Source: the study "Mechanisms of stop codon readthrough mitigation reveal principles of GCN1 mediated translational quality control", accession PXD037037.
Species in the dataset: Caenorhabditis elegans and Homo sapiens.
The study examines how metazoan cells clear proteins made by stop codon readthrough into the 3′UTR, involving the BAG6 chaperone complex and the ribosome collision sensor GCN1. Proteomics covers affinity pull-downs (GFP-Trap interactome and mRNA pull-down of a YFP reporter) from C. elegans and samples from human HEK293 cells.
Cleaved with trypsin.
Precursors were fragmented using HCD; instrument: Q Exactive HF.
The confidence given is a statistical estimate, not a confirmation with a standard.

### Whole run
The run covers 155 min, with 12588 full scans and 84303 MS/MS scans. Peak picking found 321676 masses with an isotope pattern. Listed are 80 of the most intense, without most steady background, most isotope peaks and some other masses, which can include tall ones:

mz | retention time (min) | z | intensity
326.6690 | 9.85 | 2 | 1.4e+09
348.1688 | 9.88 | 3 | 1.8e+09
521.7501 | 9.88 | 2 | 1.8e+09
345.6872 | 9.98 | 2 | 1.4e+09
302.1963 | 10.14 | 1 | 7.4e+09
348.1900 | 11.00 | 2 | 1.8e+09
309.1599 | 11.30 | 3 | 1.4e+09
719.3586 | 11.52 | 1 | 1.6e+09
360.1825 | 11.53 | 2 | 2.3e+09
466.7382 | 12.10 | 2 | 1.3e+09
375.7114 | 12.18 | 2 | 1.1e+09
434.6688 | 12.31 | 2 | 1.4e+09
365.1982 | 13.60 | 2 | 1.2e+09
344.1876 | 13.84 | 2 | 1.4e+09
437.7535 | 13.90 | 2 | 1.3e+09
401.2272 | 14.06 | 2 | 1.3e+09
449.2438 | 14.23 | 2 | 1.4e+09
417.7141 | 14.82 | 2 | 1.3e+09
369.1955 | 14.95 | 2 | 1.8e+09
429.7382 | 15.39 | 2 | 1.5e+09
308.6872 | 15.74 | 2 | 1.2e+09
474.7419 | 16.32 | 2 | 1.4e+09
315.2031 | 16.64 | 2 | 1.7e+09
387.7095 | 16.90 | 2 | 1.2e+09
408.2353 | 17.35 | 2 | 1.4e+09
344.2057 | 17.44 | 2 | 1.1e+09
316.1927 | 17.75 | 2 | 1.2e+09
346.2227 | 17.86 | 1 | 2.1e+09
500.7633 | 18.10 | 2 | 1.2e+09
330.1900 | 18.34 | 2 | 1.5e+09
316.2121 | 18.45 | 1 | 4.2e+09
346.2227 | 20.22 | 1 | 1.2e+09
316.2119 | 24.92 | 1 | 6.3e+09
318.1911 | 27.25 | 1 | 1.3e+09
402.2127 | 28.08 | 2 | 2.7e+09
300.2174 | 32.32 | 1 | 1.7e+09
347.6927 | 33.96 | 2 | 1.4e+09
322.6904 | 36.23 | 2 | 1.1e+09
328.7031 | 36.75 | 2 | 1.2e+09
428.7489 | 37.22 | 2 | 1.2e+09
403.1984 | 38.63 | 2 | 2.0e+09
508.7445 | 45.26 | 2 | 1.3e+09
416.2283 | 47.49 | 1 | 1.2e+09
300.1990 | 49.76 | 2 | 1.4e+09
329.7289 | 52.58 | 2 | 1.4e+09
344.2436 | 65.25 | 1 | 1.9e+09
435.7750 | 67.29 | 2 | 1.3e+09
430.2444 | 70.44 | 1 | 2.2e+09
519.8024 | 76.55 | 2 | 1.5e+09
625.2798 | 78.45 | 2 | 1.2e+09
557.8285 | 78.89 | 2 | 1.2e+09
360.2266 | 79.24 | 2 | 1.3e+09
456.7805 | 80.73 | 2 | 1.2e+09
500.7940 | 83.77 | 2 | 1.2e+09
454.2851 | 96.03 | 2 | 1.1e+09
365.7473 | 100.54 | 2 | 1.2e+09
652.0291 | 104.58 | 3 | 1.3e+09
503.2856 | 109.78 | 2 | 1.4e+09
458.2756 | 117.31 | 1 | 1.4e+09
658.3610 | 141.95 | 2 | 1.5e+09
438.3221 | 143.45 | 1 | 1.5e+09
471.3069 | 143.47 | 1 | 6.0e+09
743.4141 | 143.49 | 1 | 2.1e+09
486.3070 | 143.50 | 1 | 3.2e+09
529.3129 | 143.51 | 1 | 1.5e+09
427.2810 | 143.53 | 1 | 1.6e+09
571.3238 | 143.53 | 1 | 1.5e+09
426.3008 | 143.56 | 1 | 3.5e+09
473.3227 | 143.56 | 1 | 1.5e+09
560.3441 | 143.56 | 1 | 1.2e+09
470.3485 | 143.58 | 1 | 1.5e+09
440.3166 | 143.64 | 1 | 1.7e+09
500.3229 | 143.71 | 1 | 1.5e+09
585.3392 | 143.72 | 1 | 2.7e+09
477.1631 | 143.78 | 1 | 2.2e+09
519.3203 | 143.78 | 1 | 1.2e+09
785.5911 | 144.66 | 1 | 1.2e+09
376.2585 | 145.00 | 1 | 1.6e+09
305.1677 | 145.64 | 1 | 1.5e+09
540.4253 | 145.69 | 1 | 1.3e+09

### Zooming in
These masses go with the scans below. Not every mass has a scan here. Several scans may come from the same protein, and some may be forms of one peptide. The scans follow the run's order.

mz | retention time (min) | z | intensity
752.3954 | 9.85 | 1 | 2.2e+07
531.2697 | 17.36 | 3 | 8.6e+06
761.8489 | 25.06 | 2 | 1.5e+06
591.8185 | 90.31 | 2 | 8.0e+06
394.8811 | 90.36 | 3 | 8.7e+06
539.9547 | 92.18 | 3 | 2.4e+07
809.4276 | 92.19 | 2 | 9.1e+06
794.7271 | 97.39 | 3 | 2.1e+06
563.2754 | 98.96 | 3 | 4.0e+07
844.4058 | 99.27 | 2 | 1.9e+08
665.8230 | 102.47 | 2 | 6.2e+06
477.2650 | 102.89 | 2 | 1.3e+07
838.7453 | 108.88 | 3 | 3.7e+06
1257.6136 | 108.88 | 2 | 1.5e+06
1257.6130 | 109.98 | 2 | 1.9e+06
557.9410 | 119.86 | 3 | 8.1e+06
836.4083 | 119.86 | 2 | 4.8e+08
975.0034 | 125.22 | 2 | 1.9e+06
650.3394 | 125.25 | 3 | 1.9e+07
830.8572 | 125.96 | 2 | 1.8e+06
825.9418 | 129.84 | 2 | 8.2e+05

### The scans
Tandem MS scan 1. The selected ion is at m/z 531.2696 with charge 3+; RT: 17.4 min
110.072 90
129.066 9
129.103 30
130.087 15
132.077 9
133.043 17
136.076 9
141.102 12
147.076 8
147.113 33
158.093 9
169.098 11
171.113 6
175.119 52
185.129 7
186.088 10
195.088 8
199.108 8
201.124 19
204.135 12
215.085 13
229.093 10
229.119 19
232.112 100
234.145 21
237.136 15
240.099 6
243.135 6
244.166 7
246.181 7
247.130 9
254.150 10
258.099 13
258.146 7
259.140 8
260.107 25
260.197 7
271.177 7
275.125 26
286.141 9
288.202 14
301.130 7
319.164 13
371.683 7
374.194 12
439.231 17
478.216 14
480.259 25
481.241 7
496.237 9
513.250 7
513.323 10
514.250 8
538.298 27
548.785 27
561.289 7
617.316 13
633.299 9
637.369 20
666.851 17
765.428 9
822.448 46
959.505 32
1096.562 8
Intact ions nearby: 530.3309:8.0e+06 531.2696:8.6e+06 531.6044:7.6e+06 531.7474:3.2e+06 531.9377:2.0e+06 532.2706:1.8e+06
Suggested sequence: C[Carbamidomethyl]VVHHHGQVVYTR
Confidence: 99%
Protein: Small ribosomal subunit protein eS25 (rps-25, P52821)
Ions assigned:
| m/z | ion |
|---|---|
| 110.072 | immonium H |
| 133.043 | a1 |
| 136.076 | immonium Y |
| 158.093 | y1-NH3 |
| 175.119 | y1 |
| 186.088 | internal GQ |
| 195.088 | internal HG |
| 232.112 | a2 |
| 237.136 | internal VH |
| 247.130 | internal HH-CO |
| 259.140 | y2-NH3 |
| 260.107 | b2 |
| 275.125 | internal HH |
| 374.194 | internal VHH |
| 439.231 | y3 |
| 478.216 | b8++ |
| 480.259 | y8++ |
| 496.237 | b4 |
| 538.298 | y4 |
| 548.785 | y9++ |
| 617.316 | y10++ |
| 633.299 | b5 |
| 637.369 | y5 |
| 666.851 | y11++ |
| 765.428 | y6 |
| 822.448 | y7 |
| 959.505 | y8 |
| 1096.562 | y9 |

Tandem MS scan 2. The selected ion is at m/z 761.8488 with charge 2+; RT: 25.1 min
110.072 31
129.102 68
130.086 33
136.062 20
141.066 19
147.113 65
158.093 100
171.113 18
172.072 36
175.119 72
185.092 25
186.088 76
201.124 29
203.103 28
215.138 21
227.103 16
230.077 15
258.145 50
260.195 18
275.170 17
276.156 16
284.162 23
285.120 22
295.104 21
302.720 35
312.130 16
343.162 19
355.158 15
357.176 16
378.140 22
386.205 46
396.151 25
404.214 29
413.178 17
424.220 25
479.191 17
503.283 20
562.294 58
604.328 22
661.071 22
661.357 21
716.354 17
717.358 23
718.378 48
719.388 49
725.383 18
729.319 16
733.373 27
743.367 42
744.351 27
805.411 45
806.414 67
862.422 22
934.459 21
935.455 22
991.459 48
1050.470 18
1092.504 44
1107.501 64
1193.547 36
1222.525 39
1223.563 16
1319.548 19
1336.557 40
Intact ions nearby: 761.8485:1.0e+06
Suggested sequence: GNGTTTEEETVEQK
Confidence: 99%
Protein: Protein NASP homolog 1 (nasp-1, Q17886)
Ions assigned:
| m/z | ion |
|---|---|
| 129.102 | y1-H2O |
| 130.086 | y1-NH3 |
| 147.113 | y1 |
| 172.072 | b2 |
| 258.145 | y2-NH3 |
| 275.170 | y2 |
| 312.130 | b4-H2O |
| 357.176 | internal VEQ |
| 386.205 | y3-H2O |
| 404.214 | y3 |
| 413.178 | b5-H2O |
| 503.283 | y4 |
| 604.328 | y5 |
| 733.373 | y6 |
| 862.422 | y7 |
| 991.459 | y8 |
| 1092.504 | y9 |
| 1193.547 | y10 |

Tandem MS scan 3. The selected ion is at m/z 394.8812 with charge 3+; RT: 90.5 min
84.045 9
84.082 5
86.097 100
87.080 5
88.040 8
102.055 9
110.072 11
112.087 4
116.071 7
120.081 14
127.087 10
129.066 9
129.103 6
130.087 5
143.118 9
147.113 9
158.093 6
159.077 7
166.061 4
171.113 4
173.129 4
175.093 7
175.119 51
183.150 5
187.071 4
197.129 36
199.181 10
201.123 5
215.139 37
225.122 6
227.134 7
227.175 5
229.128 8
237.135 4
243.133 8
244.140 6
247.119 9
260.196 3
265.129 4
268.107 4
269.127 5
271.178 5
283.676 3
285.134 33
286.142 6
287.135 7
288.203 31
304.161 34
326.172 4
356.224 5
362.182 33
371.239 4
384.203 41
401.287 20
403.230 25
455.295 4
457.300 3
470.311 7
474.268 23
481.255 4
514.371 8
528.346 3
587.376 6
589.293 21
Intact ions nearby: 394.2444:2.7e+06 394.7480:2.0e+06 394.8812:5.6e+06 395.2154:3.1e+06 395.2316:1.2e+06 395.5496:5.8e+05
Suggested sequence: FHVPLDAVER
Confidence: 99%
Protein: Endonuclease G, mitochondrial (cps-6, Q95NM6)
Ions assigned:
| m/z | ion |
|---|---|
| 84.045 | immonium E-H2O |
| 86.097 | immonium L/I |
| 88.040 | immonium D |
| 102.055 | immonium E |
| 110.072 | immonium H |
| 112.087 | immonium R-NH3 |
| 120.081 | immonium F |
| 143.118 | internal AV-CO |
| 158.093 | y1-NH3 |
| 159.077 | internal DA-CO |
| 171.113 | internal AV |
| 175.119 | y1 |
| 187.071 | internal DA |
| 197.129 | internal VP |
| 237.135 | internal HV |
| 285.134 | b2 |
| 286.142 | y5-H2O++ |
| 287.135 | y2-NH3 |
| 304.161 | y2 |
| 326.172 | internal PLD |
| 384.203 | b3 |
| 403.230 | y3 |
| 474.268 | y4 |
| 481.255 | b4 |
| 589.293 | y5 |

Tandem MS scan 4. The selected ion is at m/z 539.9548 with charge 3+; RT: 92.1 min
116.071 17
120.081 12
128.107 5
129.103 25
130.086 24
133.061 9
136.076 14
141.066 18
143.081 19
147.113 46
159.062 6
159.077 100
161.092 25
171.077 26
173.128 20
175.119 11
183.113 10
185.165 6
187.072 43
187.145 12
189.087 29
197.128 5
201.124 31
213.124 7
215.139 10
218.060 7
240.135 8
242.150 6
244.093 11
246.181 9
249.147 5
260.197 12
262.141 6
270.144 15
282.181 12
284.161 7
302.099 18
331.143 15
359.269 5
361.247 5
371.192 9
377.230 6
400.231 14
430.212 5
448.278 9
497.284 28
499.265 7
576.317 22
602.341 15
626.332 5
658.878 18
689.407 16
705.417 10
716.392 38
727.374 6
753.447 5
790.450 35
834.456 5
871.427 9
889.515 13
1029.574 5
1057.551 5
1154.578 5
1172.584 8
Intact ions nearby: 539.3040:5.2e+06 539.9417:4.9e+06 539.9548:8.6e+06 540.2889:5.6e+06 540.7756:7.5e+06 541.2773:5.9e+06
Suggested sequence: DADLNRVESGISTIK
Confidence: 99%
Protein: Peroxisomal membrane protein PEX14 (prx-14, Q93930)
Ions assigned:
| m/z | ion |
|---|---|
| 129.103 | y1-H2O |
| 130.086 | y1-NH3 |
| 147.113 | y1 |
| 159.077 | a2 |
| 187.072 | b2 |
| 260.197 | y2 |
| 302.099 | b3 |
| 361.247 | y3 |
| 448.278 | y4 |
| 499.265 | internal DLNR |
| 602.341 | y11++ |
| 658.878 | y12++ |
| 705.417 | y7 |
| 716.392 | y13++ |
| 727.374 | b14-H2O++ |
| 834.456 | y8 |

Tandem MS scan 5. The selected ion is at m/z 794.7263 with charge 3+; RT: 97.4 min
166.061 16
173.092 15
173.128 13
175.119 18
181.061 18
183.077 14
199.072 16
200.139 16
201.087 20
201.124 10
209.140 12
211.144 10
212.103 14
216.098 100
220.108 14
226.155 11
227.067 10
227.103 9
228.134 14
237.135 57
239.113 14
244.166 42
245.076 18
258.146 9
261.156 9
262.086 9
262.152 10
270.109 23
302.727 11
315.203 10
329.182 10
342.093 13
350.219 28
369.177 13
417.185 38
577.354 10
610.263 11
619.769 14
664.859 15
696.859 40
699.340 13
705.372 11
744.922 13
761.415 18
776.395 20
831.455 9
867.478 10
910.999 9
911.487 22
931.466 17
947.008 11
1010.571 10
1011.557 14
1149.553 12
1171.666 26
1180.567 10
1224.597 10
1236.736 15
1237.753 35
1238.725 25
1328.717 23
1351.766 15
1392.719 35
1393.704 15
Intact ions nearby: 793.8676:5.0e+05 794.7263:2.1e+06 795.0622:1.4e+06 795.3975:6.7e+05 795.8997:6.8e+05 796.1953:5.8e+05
Suggested sequence: SQIGTENM[Oxidation]IPIGGHPQM[Oxidation]MIAPK
Confidence: 45%
Other candidates: SQIGTENM[Oxidation]IPIGGHPQMM[Oxidation]IAPK, 45%
Same sequence; the site is what is uncertain.
Protein: Peroxisomal membrane protein PEX14 (prx-14, Q93930)
Ions assigned under the best match:
| m/z | ion |
|---|---|
| 199.072 | b2-NH3 |
| 216.098 | b2 |
| 226.155 | y2-H2O |
| 228.134 | internal IGG |
| 244.166 | y2 |
| 315.203 | y3 |
| 329.182 | b3 |
| 369.177 | b4-NH3 |
| 664.859 | y13-CH4SO++ |
| 696.859 | y13++ |
| 867.478 | y8-CH4SO |
| 931.466 | y8 |
| 1328.717 | y13-CH4SO |
| 1392.719 | y13 |

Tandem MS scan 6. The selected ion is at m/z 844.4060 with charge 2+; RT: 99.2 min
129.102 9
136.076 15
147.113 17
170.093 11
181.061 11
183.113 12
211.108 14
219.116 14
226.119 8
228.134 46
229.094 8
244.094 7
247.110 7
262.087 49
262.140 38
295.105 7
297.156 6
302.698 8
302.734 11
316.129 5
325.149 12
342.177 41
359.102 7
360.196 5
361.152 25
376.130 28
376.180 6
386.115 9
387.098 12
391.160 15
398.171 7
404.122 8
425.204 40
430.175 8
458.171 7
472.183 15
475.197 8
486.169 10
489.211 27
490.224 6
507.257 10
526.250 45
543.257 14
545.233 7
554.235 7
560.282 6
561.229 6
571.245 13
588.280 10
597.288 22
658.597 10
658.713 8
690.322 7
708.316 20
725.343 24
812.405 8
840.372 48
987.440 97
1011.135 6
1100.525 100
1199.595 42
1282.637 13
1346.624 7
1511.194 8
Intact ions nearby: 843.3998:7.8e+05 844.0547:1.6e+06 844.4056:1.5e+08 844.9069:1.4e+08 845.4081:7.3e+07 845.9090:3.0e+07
Suggested sequence: LNNM[Oxidation]VLFDQATYDK
Confidence: 99%
Protein: Small ribosomal subunit protein eS25 (rps-25, P52821)
Ions assigned:
| m/z | ion |
|---|---|
| 129.102 | y1-H2O |
| 136.076 | immonium Y |
| 147.113 | y1 |
| 211.108 | b2-NH3 |
| 219.116 | internal M[Oxidation]V-CO |
| 228.134 | b2 |
| 229.094 | internal NN |
| 244.094 | internal DQ |
| 247.110 | internal M[Oxidation]V |
| 262.087 | internal NM[Oxidation] |
| 262.140 | y2 |
| 325.149 | b3-NH3 |
| 342.177 | b3 |
| 360.196 | internal M[Oxidation]VL |
| 361.152 | internal NM[Oxidation]V |
| 376.130 | internal NNM[Oxidation] |
| 391.160 | internal FDQ |
| 425.204 | y3 |
| 472.183 | b4-NH3 |
| 475.197 | internal NNM[Oxidation]V |
| 489.211 | b4 |
| 526.250 | y4 |
| 560.282 | a5 |
| 588.280 | b5 |
| 597.288 | y5 |
| 708.316 | y6-NH3 |
| 725.343 | y6 |
| 812.405 | p-CH4SO++ |
| 840.372 | y7 |
| 987.440 | y8 |
| 1100.525 | y9 |
| 1199.595 | y10 |
| 1282.637 | y11-CH4SO |
| 1346.624 | y11 |

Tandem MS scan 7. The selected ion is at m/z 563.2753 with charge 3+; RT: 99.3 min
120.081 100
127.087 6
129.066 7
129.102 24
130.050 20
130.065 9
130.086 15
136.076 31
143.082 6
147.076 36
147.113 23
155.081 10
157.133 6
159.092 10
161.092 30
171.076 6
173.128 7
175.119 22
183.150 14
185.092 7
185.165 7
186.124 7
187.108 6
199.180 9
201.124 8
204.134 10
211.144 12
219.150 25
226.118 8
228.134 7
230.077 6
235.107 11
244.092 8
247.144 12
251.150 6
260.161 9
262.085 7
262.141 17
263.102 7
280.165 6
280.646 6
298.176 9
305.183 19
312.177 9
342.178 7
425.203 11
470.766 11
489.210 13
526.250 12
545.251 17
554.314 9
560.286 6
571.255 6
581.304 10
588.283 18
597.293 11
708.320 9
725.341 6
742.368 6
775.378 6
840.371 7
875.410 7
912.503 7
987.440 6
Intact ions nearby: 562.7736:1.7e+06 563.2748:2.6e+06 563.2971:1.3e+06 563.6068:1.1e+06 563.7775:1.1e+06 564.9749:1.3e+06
Same neutral mass as scan 6, in a different charge state and at about the same time. Shared peaks include that scan's y1, y2, y3, y4, y5, y6, y7 and y8.
Suggested sequence: LNNM[Oxidation]VLFDQATYDK
Confidence: 99%
Protein: Small ribosomal subunit protein eS25 (rps-25, P52821)
Ions assigned:
| m/z | ion |
|---|---|
| 120.081 | immonium F |
| 129.102 | y1-H2O |
| 130.086 | y1-NH3 |
| 136.076 | immonium Y |
| 147.113 | y1 |
| 228.134 | b2 |
| 262.141 | y2 |
| 342.178 | b3 |
| 425.203 | y3 |
| 489.210 | b4 |
| 526.250 | y4 |
| 560.286 | a5 |
| 571.255 | b5-NH3 |
| 588.283 | b5 |
| 597.293 | y5 |
| 708.320 | y6-NH3 |
| 725.341 | y6 |
| 840.371 | y7 |
| 987.440 | y8 |

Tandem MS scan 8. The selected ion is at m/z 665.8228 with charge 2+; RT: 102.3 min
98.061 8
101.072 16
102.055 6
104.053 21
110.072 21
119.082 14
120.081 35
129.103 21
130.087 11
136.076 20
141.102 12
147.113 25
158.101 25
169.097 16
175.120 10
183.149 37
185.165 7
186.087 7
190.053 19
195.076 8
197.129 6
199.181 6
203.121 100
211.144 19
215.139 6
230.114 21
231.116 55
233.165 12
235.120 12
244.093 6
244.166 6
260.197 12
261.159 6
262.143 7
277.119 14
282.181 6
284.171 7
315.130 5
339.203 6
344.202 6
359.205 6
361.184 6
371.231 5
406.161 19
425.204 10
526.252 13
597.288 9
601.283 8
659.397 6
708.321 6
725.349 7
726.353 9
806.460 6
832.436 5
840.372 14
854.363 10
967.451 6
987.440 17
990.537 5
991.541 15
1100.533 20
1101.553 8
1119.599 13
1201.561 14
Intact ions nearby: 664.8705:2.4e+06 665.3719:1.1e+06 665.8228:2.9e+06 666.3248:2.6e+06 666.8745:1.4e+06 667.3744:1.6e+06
Compared with scan 6, this peptide measures about 357.17 Da lighter. Shared peaks include that scan's y2, y3, y4, y5, y6, y7, y8 and y9. Shifted by that mass: scan 6's b5 to 231.116 (b2 here).
Suggested sequence: MVLFDQATYDK
Confidence: 99%
Protein: Small ribosomal subunit protein eS25 (rps-25, P52821)
Ions assigned:
| m/z | ion |
|---|---|
| 101.072 | immonium Q |
| 104.053 | immonium M |
| 120.081 | immonium F |
| 129.103 | y1-H2O |
| 130.087 | y1-NH3 |
| 136.076 | immonium Y |
| 147.113 | y1 |
| 203.121 | a2 |
| 231.116 | b2 |
| 233.165 | internal LF-CO |
| 244.093 | internal DQ |
| 261.159 | internal LF |
| 262.143 | y2 |
| 315.130 | internal DQA |
| 344.202 | b3 |
| 425.204 | y3 |
| 526.252 | y4 |
| 597.288 | y5 |
| 708.321 | y6-NH3 |
| 725.349 | y6 |
| 840.372 | y7 |
| 987.440 | y8 |
| 1100.533 | y9 |

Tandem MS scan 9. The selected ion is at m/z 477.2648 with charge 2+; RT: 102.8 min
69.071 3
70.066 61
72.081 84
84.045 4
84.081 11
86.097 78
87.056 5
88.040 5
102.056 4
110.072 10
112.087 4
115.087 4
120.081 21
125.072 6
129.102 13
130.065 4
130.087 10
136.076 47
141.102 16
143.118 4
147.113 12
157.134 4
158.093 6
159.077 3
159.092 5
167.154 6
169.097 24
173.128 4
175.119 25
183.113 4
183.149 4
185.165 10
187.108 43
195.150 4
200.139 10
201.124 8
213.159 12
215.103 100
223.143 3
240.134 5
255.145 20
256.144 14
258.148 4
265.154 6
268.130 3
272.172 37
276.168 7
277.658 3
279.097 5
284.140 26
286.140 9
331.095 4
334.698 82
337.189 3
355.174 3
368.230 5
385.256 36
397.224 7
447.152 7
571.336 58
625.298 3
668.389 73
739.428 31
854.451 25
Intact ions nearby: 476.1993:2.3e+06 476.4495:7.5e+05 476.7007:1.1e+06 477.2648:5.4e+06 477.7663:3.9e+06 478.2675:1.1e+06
Suggested sequence: VDAPWLPR
Confidence: 99%
Protein: Large ribosomal subunit protein uL16m (mrpl-16, Q22140)
Ions assigned:
| m/z | ion |
|---|---|
| 70.066 | immonium P |
| 72.081 | immonium V |
| 86.097 | immonium L/I |
| 88.040 | immonium D |
| 112.087 | immonium R-NH3 |
| 141.102 | internal AP-CO |
| 158.093 | y1-NH3 |
| 159.092 | immonium W |
| 169.097 | internal AP |
| 175.119 | y1 |
| 187.108 | a2 |
| 215.103 | b2 |
| 255.145 | y2-NH3 |
| 256.144 | internal PW-CO |
| 258.148 | a3 |
| 268.130 | b3-H2O |
| 272.172 | y2 |
| 277.658 | y4-NH3++ |
| 284.140 | internal PW |
| 286.140 | b3 |
| 334.698 | y5++ |
| 355.174 | internal APW |
| 368.230 | y3-NH3 |
| 385.256 | y3 |
| 397.224 | internal PWL |
| 571.336 | y4 |
| 668.389 | y5 |
| 739.428 | y6 |
| 854.451 | y7 |

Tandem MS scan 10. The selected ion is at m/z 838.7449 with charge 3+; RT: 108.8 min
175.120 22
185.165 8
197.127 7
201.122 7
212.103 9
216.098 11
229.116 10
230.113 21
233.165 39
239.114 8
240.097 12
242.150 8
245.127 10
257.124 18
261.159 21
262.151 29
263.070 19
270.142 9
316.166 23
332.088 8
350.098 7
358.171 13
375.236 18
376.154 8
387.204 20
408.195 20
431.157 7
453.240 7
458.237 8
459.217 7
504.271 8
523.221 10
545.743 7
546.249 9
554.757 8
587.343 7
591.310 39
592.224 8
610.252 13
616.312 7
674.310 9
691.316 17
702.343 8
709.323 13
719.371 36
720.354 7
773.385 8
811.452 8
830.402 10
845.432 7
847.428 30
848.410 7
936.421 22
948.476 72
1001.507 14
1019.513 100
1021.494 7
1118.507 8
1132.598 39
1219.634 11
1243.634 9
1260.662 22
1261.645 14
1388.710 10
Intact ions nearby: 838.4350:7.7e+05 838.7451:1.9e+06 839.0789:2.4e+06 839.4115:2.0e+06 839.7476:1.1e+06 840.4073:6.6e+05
Suggested sequence: FIM[Oxidation]DSVSQTTQQLATQQSEISR
Confidence: 99%
Protein: Peroxisomal membrane protein PEX14 (prx-14, Q93930)
Ions assigned:
| m/z | ion |
|---|---|
| 175.120 | y1 |
| 201.122 | internal IS |
| 212.103 | internal QT-H2O |
| 216.098 | internal SQ |
| 230.113 | internal QT |
| 233.165 | a2 |
| 242.150 | internal QL |
| 245.127 | y2-NH3 |
| 257.124 | internal QQ |
| 261.159 | b2 |
| 262.151 | y2 |
| 263.070 | internal M[Oxidation]D |
| 358.171 | internal TQQ |
| 375.236 | y3 |
| 376.154 | internal IM[Oxidation]D |
| 408.195 | b3 |
| 459.217 | internal QTTQ |
| 504.271 | y4 |
| 523.221 | b4 |
| 591.310 | y5 |
| 610.252 | b5 |
| 691.316 | b6-H2O |
| 702.343 | y6-NH3 |
| 709.323 | b6 |
| 719.371 | y6 |
| 830.402 | y7-NH3 |
| 847.428 | y7 |
| 948.476 | y8 |
| 1001.507 | y9-H2O |
| 1019.513 | y9 |
| 1132.598 | y10 |
| 1243.634 | y11-NH3 |
| 1260.662 | y11 |
| 1388.710 | y12 |

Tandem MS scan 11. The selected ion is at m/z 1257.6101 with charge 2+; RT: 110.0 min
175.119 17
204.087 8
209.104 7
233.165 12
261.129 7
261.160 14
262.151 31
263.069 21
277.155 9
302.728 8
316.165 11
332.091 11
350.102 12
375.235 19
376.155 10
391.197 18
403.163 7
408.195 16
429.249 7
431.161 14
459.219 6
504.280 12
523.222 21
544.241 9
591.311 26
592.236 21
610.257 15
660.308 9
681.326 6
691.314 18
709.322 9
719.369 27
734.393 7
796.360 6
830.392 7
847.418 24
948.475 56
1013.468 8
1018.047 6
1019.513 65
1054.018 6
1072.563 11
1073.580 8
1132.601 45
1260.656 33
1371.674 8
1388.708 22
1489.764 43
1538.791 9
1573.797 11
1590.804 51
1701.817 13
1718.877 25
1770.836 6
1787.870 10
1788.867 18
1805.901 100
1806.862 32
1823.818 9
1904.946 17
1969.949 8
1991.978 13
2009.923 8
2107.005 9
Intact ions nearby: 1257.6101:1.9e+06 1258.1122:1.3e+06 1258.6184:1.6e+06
Same neutral mass as scan 10, at another charge. Recurring here: scan 10's y5, y6, y7, y8, y9, y10, y11 and y12.
Suggested sequence: FIM[Oxidation]DSVSQTTQQLATQQSEISR
Confidence: 99%
Protein: Peroxisomal membrane protein PEX14 (prx-14, Q93930)
Ions assigned:
| m/z | ion |
|---|---|
| 175.119 | y1 |
| 233.165 | a2 |
| 261.129 | internal IM[Oxidation] |
| 261.160 | b2 |
| 262.151 | y2 |
| 263.069 | internal M[Oxidation]D |
| 332.091 | internal M[Oxidation]DS-H2O |
| 350.102 | internal M[Oxidation]DS |
| 375.235 | y3 |
| 376.155 | internal IM[Oxidation]D |
| 408.195 | b3 |
| 459.219 | internal QTTQ |
| 504.280 | y4 |
| 523.222 | b4 |
| 591.311 | y5 |
| 592.236 | b5-H2O |
| 610.257 | b5 |
| 681.326 | a6 |
| 691.314 | b6-H2O |
| 709.322 | b6 |
| 719.369 | y6 |
| 796.360 | b7 |
| 830.392 | y7-NH3 |
| 847.418 | y7 |
| 948.475 | y8 |
| 1019.513 | y9 |
| 1054.018 | y19++ |
| 1132.601 | y10 |
| 1260.656 | y11 |
| 1371.674 | y12-NH3 |
| 1388.708 | y12 |
| 1489.764 | y13 |
| 1573.797 | y14-NH3 |
| 1590.804 | y14 |
| 1718.877 | y15 |
| 1787.870 | y16-H2O |
| 1788.867 | y16-NH3 |
| 1805.901 | y16 |
| 2107.005 | y19 |

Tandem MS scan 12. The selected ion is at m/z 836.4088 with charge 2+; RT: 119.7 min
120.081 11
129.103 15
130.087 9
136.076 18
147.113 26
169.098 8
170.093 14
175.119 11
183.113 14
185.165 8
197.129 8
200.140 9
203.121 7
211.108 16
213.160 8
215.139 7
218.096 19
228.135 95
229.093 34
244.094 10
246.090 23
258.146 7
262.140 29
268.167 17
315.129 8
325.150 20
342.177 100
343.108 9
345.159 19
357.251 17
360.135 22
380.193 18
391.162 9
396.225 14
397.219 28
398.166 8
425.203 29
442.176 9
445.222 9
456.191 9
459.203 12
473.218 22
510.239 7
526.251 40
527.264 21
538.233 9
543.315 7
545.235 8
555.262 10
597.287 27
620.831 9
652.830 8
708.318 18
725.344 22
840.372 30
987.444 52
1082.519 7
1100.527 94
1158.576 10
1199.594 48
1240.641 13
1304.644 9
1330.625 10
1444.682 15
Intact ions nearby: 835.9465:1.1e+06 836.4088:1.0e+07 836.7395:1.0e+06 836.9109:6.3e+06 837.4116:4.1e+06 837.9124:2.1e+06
Relative to scan 6, the neutral mass is about 15.99 Da lighter. Recurring here: scan 6's y3, y4, y5, y6, y7, y8, y9 and y10. Moved by the same mass: that scan's b4 to 473.218, y11 to 1330.625.
Suggested sequence: LNNMVLFDQATYDK
Confidence: 99%
Protein: Small ribosomal subunit protein eS25 (rps-25, P52821)
Ions assigned:
| m/z | ion |
|---|---|
| 120.081 | immonium F |
| 129.103 | y1-H2O |
| 130.087 | y1-NH3 |
| 136.076 | immonium Y |
| 147.113 | y1 |
| 185.165 | internal VL-CO |
| 200.140 | a2 |
| 211.108 | b2-NH3 |
| 213.160 | internal VL |
| 218.096 | internal NM-CO |
| 228.135 | b2 |
| 229.093 | internal NN |
| 244.094 | internal DQ |
| 246.090 | internal NM |
| 262.140 | y2 |
| 315.129 | internal DQA |
| 325.150 | b3-NH3 |
| 342.177 | b3 |
| 345.159 | internal NMV |
| 360.135 | internal NNM |
| 391.162 | internal FDQ |
| 425.203 | y3 |
| 445.222 | a4 |
| 456.191 | b4-NH3 |
| 459.203 | internal NNMV |
| 473.218 | b4 |
| 526.251 | y4 |
| 555.262 | b5-NH3 |
| 597.287 | y5 |
| 708.318 | y6-NH3 |
| 725.344 | y6 |
| 840.372 | y7 |
| 987.444 | y8 |
| 1082.519 | y9-H2O |
| 1100.527 | y9 |
| 1199.594 | y10 |
| 1330.625 | y11 |
| 1444.682 | y12 |

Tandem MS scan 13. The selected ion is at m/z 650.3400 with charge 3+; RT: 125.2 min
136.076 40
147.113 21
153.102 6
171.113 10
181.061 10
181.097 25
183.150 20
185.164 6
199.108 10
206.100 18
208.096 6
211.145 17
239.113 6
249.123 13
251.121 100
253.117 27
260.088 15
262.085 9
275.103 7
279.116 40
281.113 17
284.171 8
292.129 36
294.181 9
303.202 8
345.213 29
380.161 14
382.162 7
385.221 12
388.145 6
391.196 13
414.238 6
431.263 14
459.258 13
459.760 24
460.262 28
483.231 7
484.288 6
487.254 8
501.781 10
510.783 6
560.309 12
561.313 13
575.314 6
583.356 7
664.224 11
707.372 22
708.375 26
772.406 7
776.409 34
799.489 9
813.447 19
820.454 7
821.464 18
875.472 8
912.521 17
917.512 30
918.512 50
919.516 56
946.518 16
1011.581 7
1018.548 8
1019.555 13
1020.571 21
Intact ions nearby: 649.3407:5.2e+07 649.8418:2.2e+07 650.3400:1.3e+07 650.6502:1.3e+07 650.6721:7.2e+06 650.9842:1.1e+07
Suggested sequence: YQVIGDNNVAVPTHFFK
Confidence: 99%
Protein: Endonuclease G, mitochondrial (cps-6, Q95NM6)
Ions assigned:
| m/z | ion |
|---|---|
| 136.076 | immonium Y |
| 147.113 | y1 |
| 275.103 | b2-NH3 |
| 292.129 | b2 |
| 294.181 | y2 |
| 391.196 | b3 |
| 487.254 | b4-NH3 |
| 561.313 | b5 |
| 776.409 | y6 |
| 875.472 | y7 |
| 946.518 | y8 |
Looks chimeric with: NM[Oxidation]ETDGFQVVTEVVTHK, 3+, precursor 650.65. Ions: b2 262.085, y2 284.171, y3 385.221, y4 484.288, y5 583.356, b6 664.224, y7 813.447, y8 912.521, y9 1011.581

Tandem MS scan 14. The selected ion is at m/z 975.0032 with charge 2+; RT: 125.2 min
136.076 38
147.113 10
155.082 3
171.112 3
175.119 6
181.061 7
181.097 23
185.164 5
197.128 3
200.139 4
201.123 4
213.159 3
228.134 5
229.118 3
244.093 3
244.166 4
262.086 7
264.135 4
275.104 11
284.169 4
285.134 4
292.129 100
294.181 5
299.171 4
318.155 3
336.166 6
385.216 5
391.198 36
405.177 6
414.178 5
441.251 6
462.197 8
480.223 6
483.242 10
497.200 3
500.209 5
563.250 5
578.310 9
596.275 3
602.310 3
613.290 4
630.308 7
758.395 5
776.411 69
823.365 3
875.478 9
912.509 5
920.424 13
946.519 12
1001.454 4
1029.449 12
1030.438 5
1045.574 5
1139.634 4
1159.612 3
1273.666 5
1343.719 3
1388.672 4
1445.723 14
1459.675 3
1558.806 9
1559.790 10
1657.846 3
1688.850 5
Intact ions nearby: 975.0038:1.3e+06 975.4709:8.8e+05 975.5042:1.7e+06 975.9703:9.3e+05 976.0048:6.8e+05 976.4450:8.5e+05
The same neutral mass as scan 13, in a different charge state and at about the same time. The peaks in common include scan 13's b2, b3, y1, y2, y6, y7 and y8.
Suggested sequence: YQVIGDNNVAVPTHFFK
Confidence: 99%
Protein: Endonuclease G, mitochondrial (cps-6, Q95NM6)
Ions assigned:
| m/z | ion |
|---|---|
| 136.076 | immonium Y |
| 147.113 | y1 |
| 171.112 | internal IG |
| 185.164 | internal VI-CO |
| 197.128 | internal VP |
| 200.139 | internal QV-CO |
| 213.159 | internal VI |
| 228.134 | internal QV |
| 264.135 | a2 |
| 275.104 | b2-NH3 |
| 285.134 | internal HF |
| 292.129 | b2 |
| 294.181 | y2 |
| 318.155 | internal PTH-H2O |
| 336.166 | internal PTH |
| 391.198 | b3 |
| 441.251 | y3 |
| 578.310 | y4 |
| 630.308 | internal PTHFF |
| 758.395 | y6-H2O |
| 776.411 | y6 |
| 875.478 | y7 |
| 946.519 | y8 |
| 1045.574 | y9 |
| 1159.612 | y10 |
| 1273.666 | y11 |
| 1445.723 | y13 |
| 1558.806 | y14 |
| 1657.846 | y15 |

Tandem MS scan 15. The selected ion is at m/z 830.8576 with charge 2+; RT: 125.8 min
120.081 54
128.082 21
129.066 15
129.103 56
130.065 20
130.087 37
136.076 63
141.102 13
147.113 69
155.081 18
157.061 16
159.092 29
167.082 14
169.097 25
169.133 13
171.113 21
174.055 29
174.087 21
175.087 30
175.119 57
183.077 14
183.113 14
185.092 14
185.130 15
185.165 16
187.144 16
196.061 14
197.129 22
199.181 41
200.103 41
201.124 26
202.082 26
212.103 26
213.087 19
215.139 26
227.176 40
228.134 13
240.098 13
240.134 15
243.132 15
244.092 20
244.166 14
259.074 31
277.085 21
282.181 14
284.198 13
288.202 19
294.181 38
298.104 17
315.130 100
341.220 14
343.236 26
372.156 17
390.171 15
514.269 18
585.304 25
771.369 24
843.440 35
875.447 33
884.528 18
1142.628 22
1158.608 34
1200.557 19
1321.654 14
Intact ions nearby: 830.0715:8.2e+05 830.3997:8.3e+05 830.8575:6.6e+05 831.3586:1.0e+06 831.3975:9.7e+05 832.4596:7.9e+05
Suggested sequence: no peptide assigned

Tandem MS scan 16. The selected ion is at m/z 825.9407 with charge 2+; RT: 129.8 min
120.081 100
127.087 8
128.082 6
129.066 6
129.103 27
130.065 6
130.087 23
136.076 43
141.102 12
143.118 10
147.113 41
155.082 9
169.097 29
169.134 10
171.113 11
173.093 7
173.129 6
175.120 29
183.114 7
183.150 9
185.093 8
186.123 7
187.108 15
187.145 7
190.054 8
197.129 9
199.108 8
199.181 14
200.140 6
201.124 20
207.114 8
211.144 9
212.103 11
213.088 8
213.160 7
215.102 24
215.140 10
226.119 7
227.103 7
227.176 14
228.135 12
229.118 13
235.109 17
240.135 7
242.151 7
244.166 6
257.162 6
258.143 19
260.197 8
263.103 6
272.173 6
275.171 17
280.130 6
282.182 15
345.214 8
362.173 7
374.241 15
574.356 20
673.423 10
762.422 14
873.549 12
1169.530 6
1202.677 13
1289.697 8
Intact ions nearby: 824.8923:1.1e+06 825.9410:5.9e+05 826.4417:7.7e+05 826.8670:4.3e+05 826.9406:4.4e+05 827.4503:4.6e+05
Suggested sequence: VDFSGGSQSIVSLVQK
Confidence: 99%
Protein: Hormone-sensitive lipase (hosl-1, Q966P1)
Ions assigned:
| m/z | ion |
|---|---|
| 120.081 | immonium F |
| 129.103 | y1-H2O |
| 130.087 | y1-NH3 |
| 147.113 | y1 |
| 187.108 | a2 |
| 215.102 | b2 |
| 257.162 | y2-H2O |
| 258.143 | y2-NH3 |
| 275.171 | y2 |
| 362.173 | b3 |
| 374.241 | y3 |
| 574.356 | y5 |
| 673.423 | y6 |
| 873.549 | y8 |
| 1202.677 | y12 |
| 1289.697 | y13 |

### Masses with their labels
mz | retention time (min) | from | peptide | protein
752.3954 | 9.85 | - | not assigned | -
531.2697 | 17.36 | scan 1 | C[Carbamidomethyl]VVHHHGQVVYTR | rps-25
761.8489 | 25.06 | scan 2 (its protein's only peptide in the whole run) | GNGTTTEEETVEQK | nasp-1 (rests on one peptide)
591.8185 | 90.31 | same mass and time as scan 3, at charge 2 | FHVPLDAVER | cps-6
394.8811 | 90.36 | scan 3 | FHVPLDAVER | cps-6
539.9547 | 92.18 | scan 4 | DADLNRVESGISTIK | prx-14
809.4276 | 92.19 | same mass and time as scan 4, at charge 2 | DADLNRVESGISTIK | prx-14
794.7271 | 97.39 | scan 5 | SQIGTENM[Oxidation]IPIGGHPQM[Oxidation]MIAPK (site uncertain) | prx-14
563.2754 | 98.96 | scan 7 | LNNM[Oxidation]VLFDQATYDK | rps-25
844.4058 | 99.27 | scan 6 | LNNM[Oxidation]VLFDQATYDK | rps-25
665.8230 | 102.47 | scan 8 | MVLFDQATYDK | rps-25
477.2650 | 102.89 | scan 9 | VDAPWLPR | mrpl-16
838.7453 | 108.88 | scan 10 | FIM[Oxidation]DSVSQTTQQLATQQSEISR | prx-14
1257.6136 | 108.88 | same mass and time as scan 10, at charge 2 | FIM[Oxidation]DSVSQTTQQLATQQSEISR | prx-14
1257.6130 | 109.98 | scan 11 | FIM[Oxidation]DSVSQTTQQLATQQSEISR | prx-14
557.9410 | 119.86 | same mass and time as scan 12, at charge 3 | LNNMVLFDQATYDK | rps-25
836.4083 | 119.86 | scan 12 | LNNMVLFDQATYDK | rps-25
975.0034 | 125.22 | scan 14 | YQVIGDNNVAVPTHFFK | cps-6
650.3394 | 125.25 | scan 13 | YQVIGDNNVAVPTHFFK | cps-6
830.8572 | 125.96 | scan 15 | not assigned | -
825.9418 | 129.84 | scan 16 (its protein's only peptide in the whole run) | VDFSGGSQSIVSLVQK | hosl-1 (rests on one peptide)

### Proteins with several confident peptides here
- Scans 1, 6, 7, 8 and 12: 3 peptides of Small ribosomal subunit protein eS25 (rps-25, P52821). These scans cover residues 40-53 and 95-107 of its 117 residues.
- Scans 3, 13 and 14: 2 peptides of Endonuclease G, mitochondrial (cps-6, Q95NM6). These scans cover residues 223-239 and 271-280 of its 308 residues.
- Scans 4, 5, 10 and 11: 3 peptides of Peroxisomal membrane protein PEX14 (prx-14, Q93930). These scans cover residues 62-83, 143-164 and 173-187 of its 258 residues.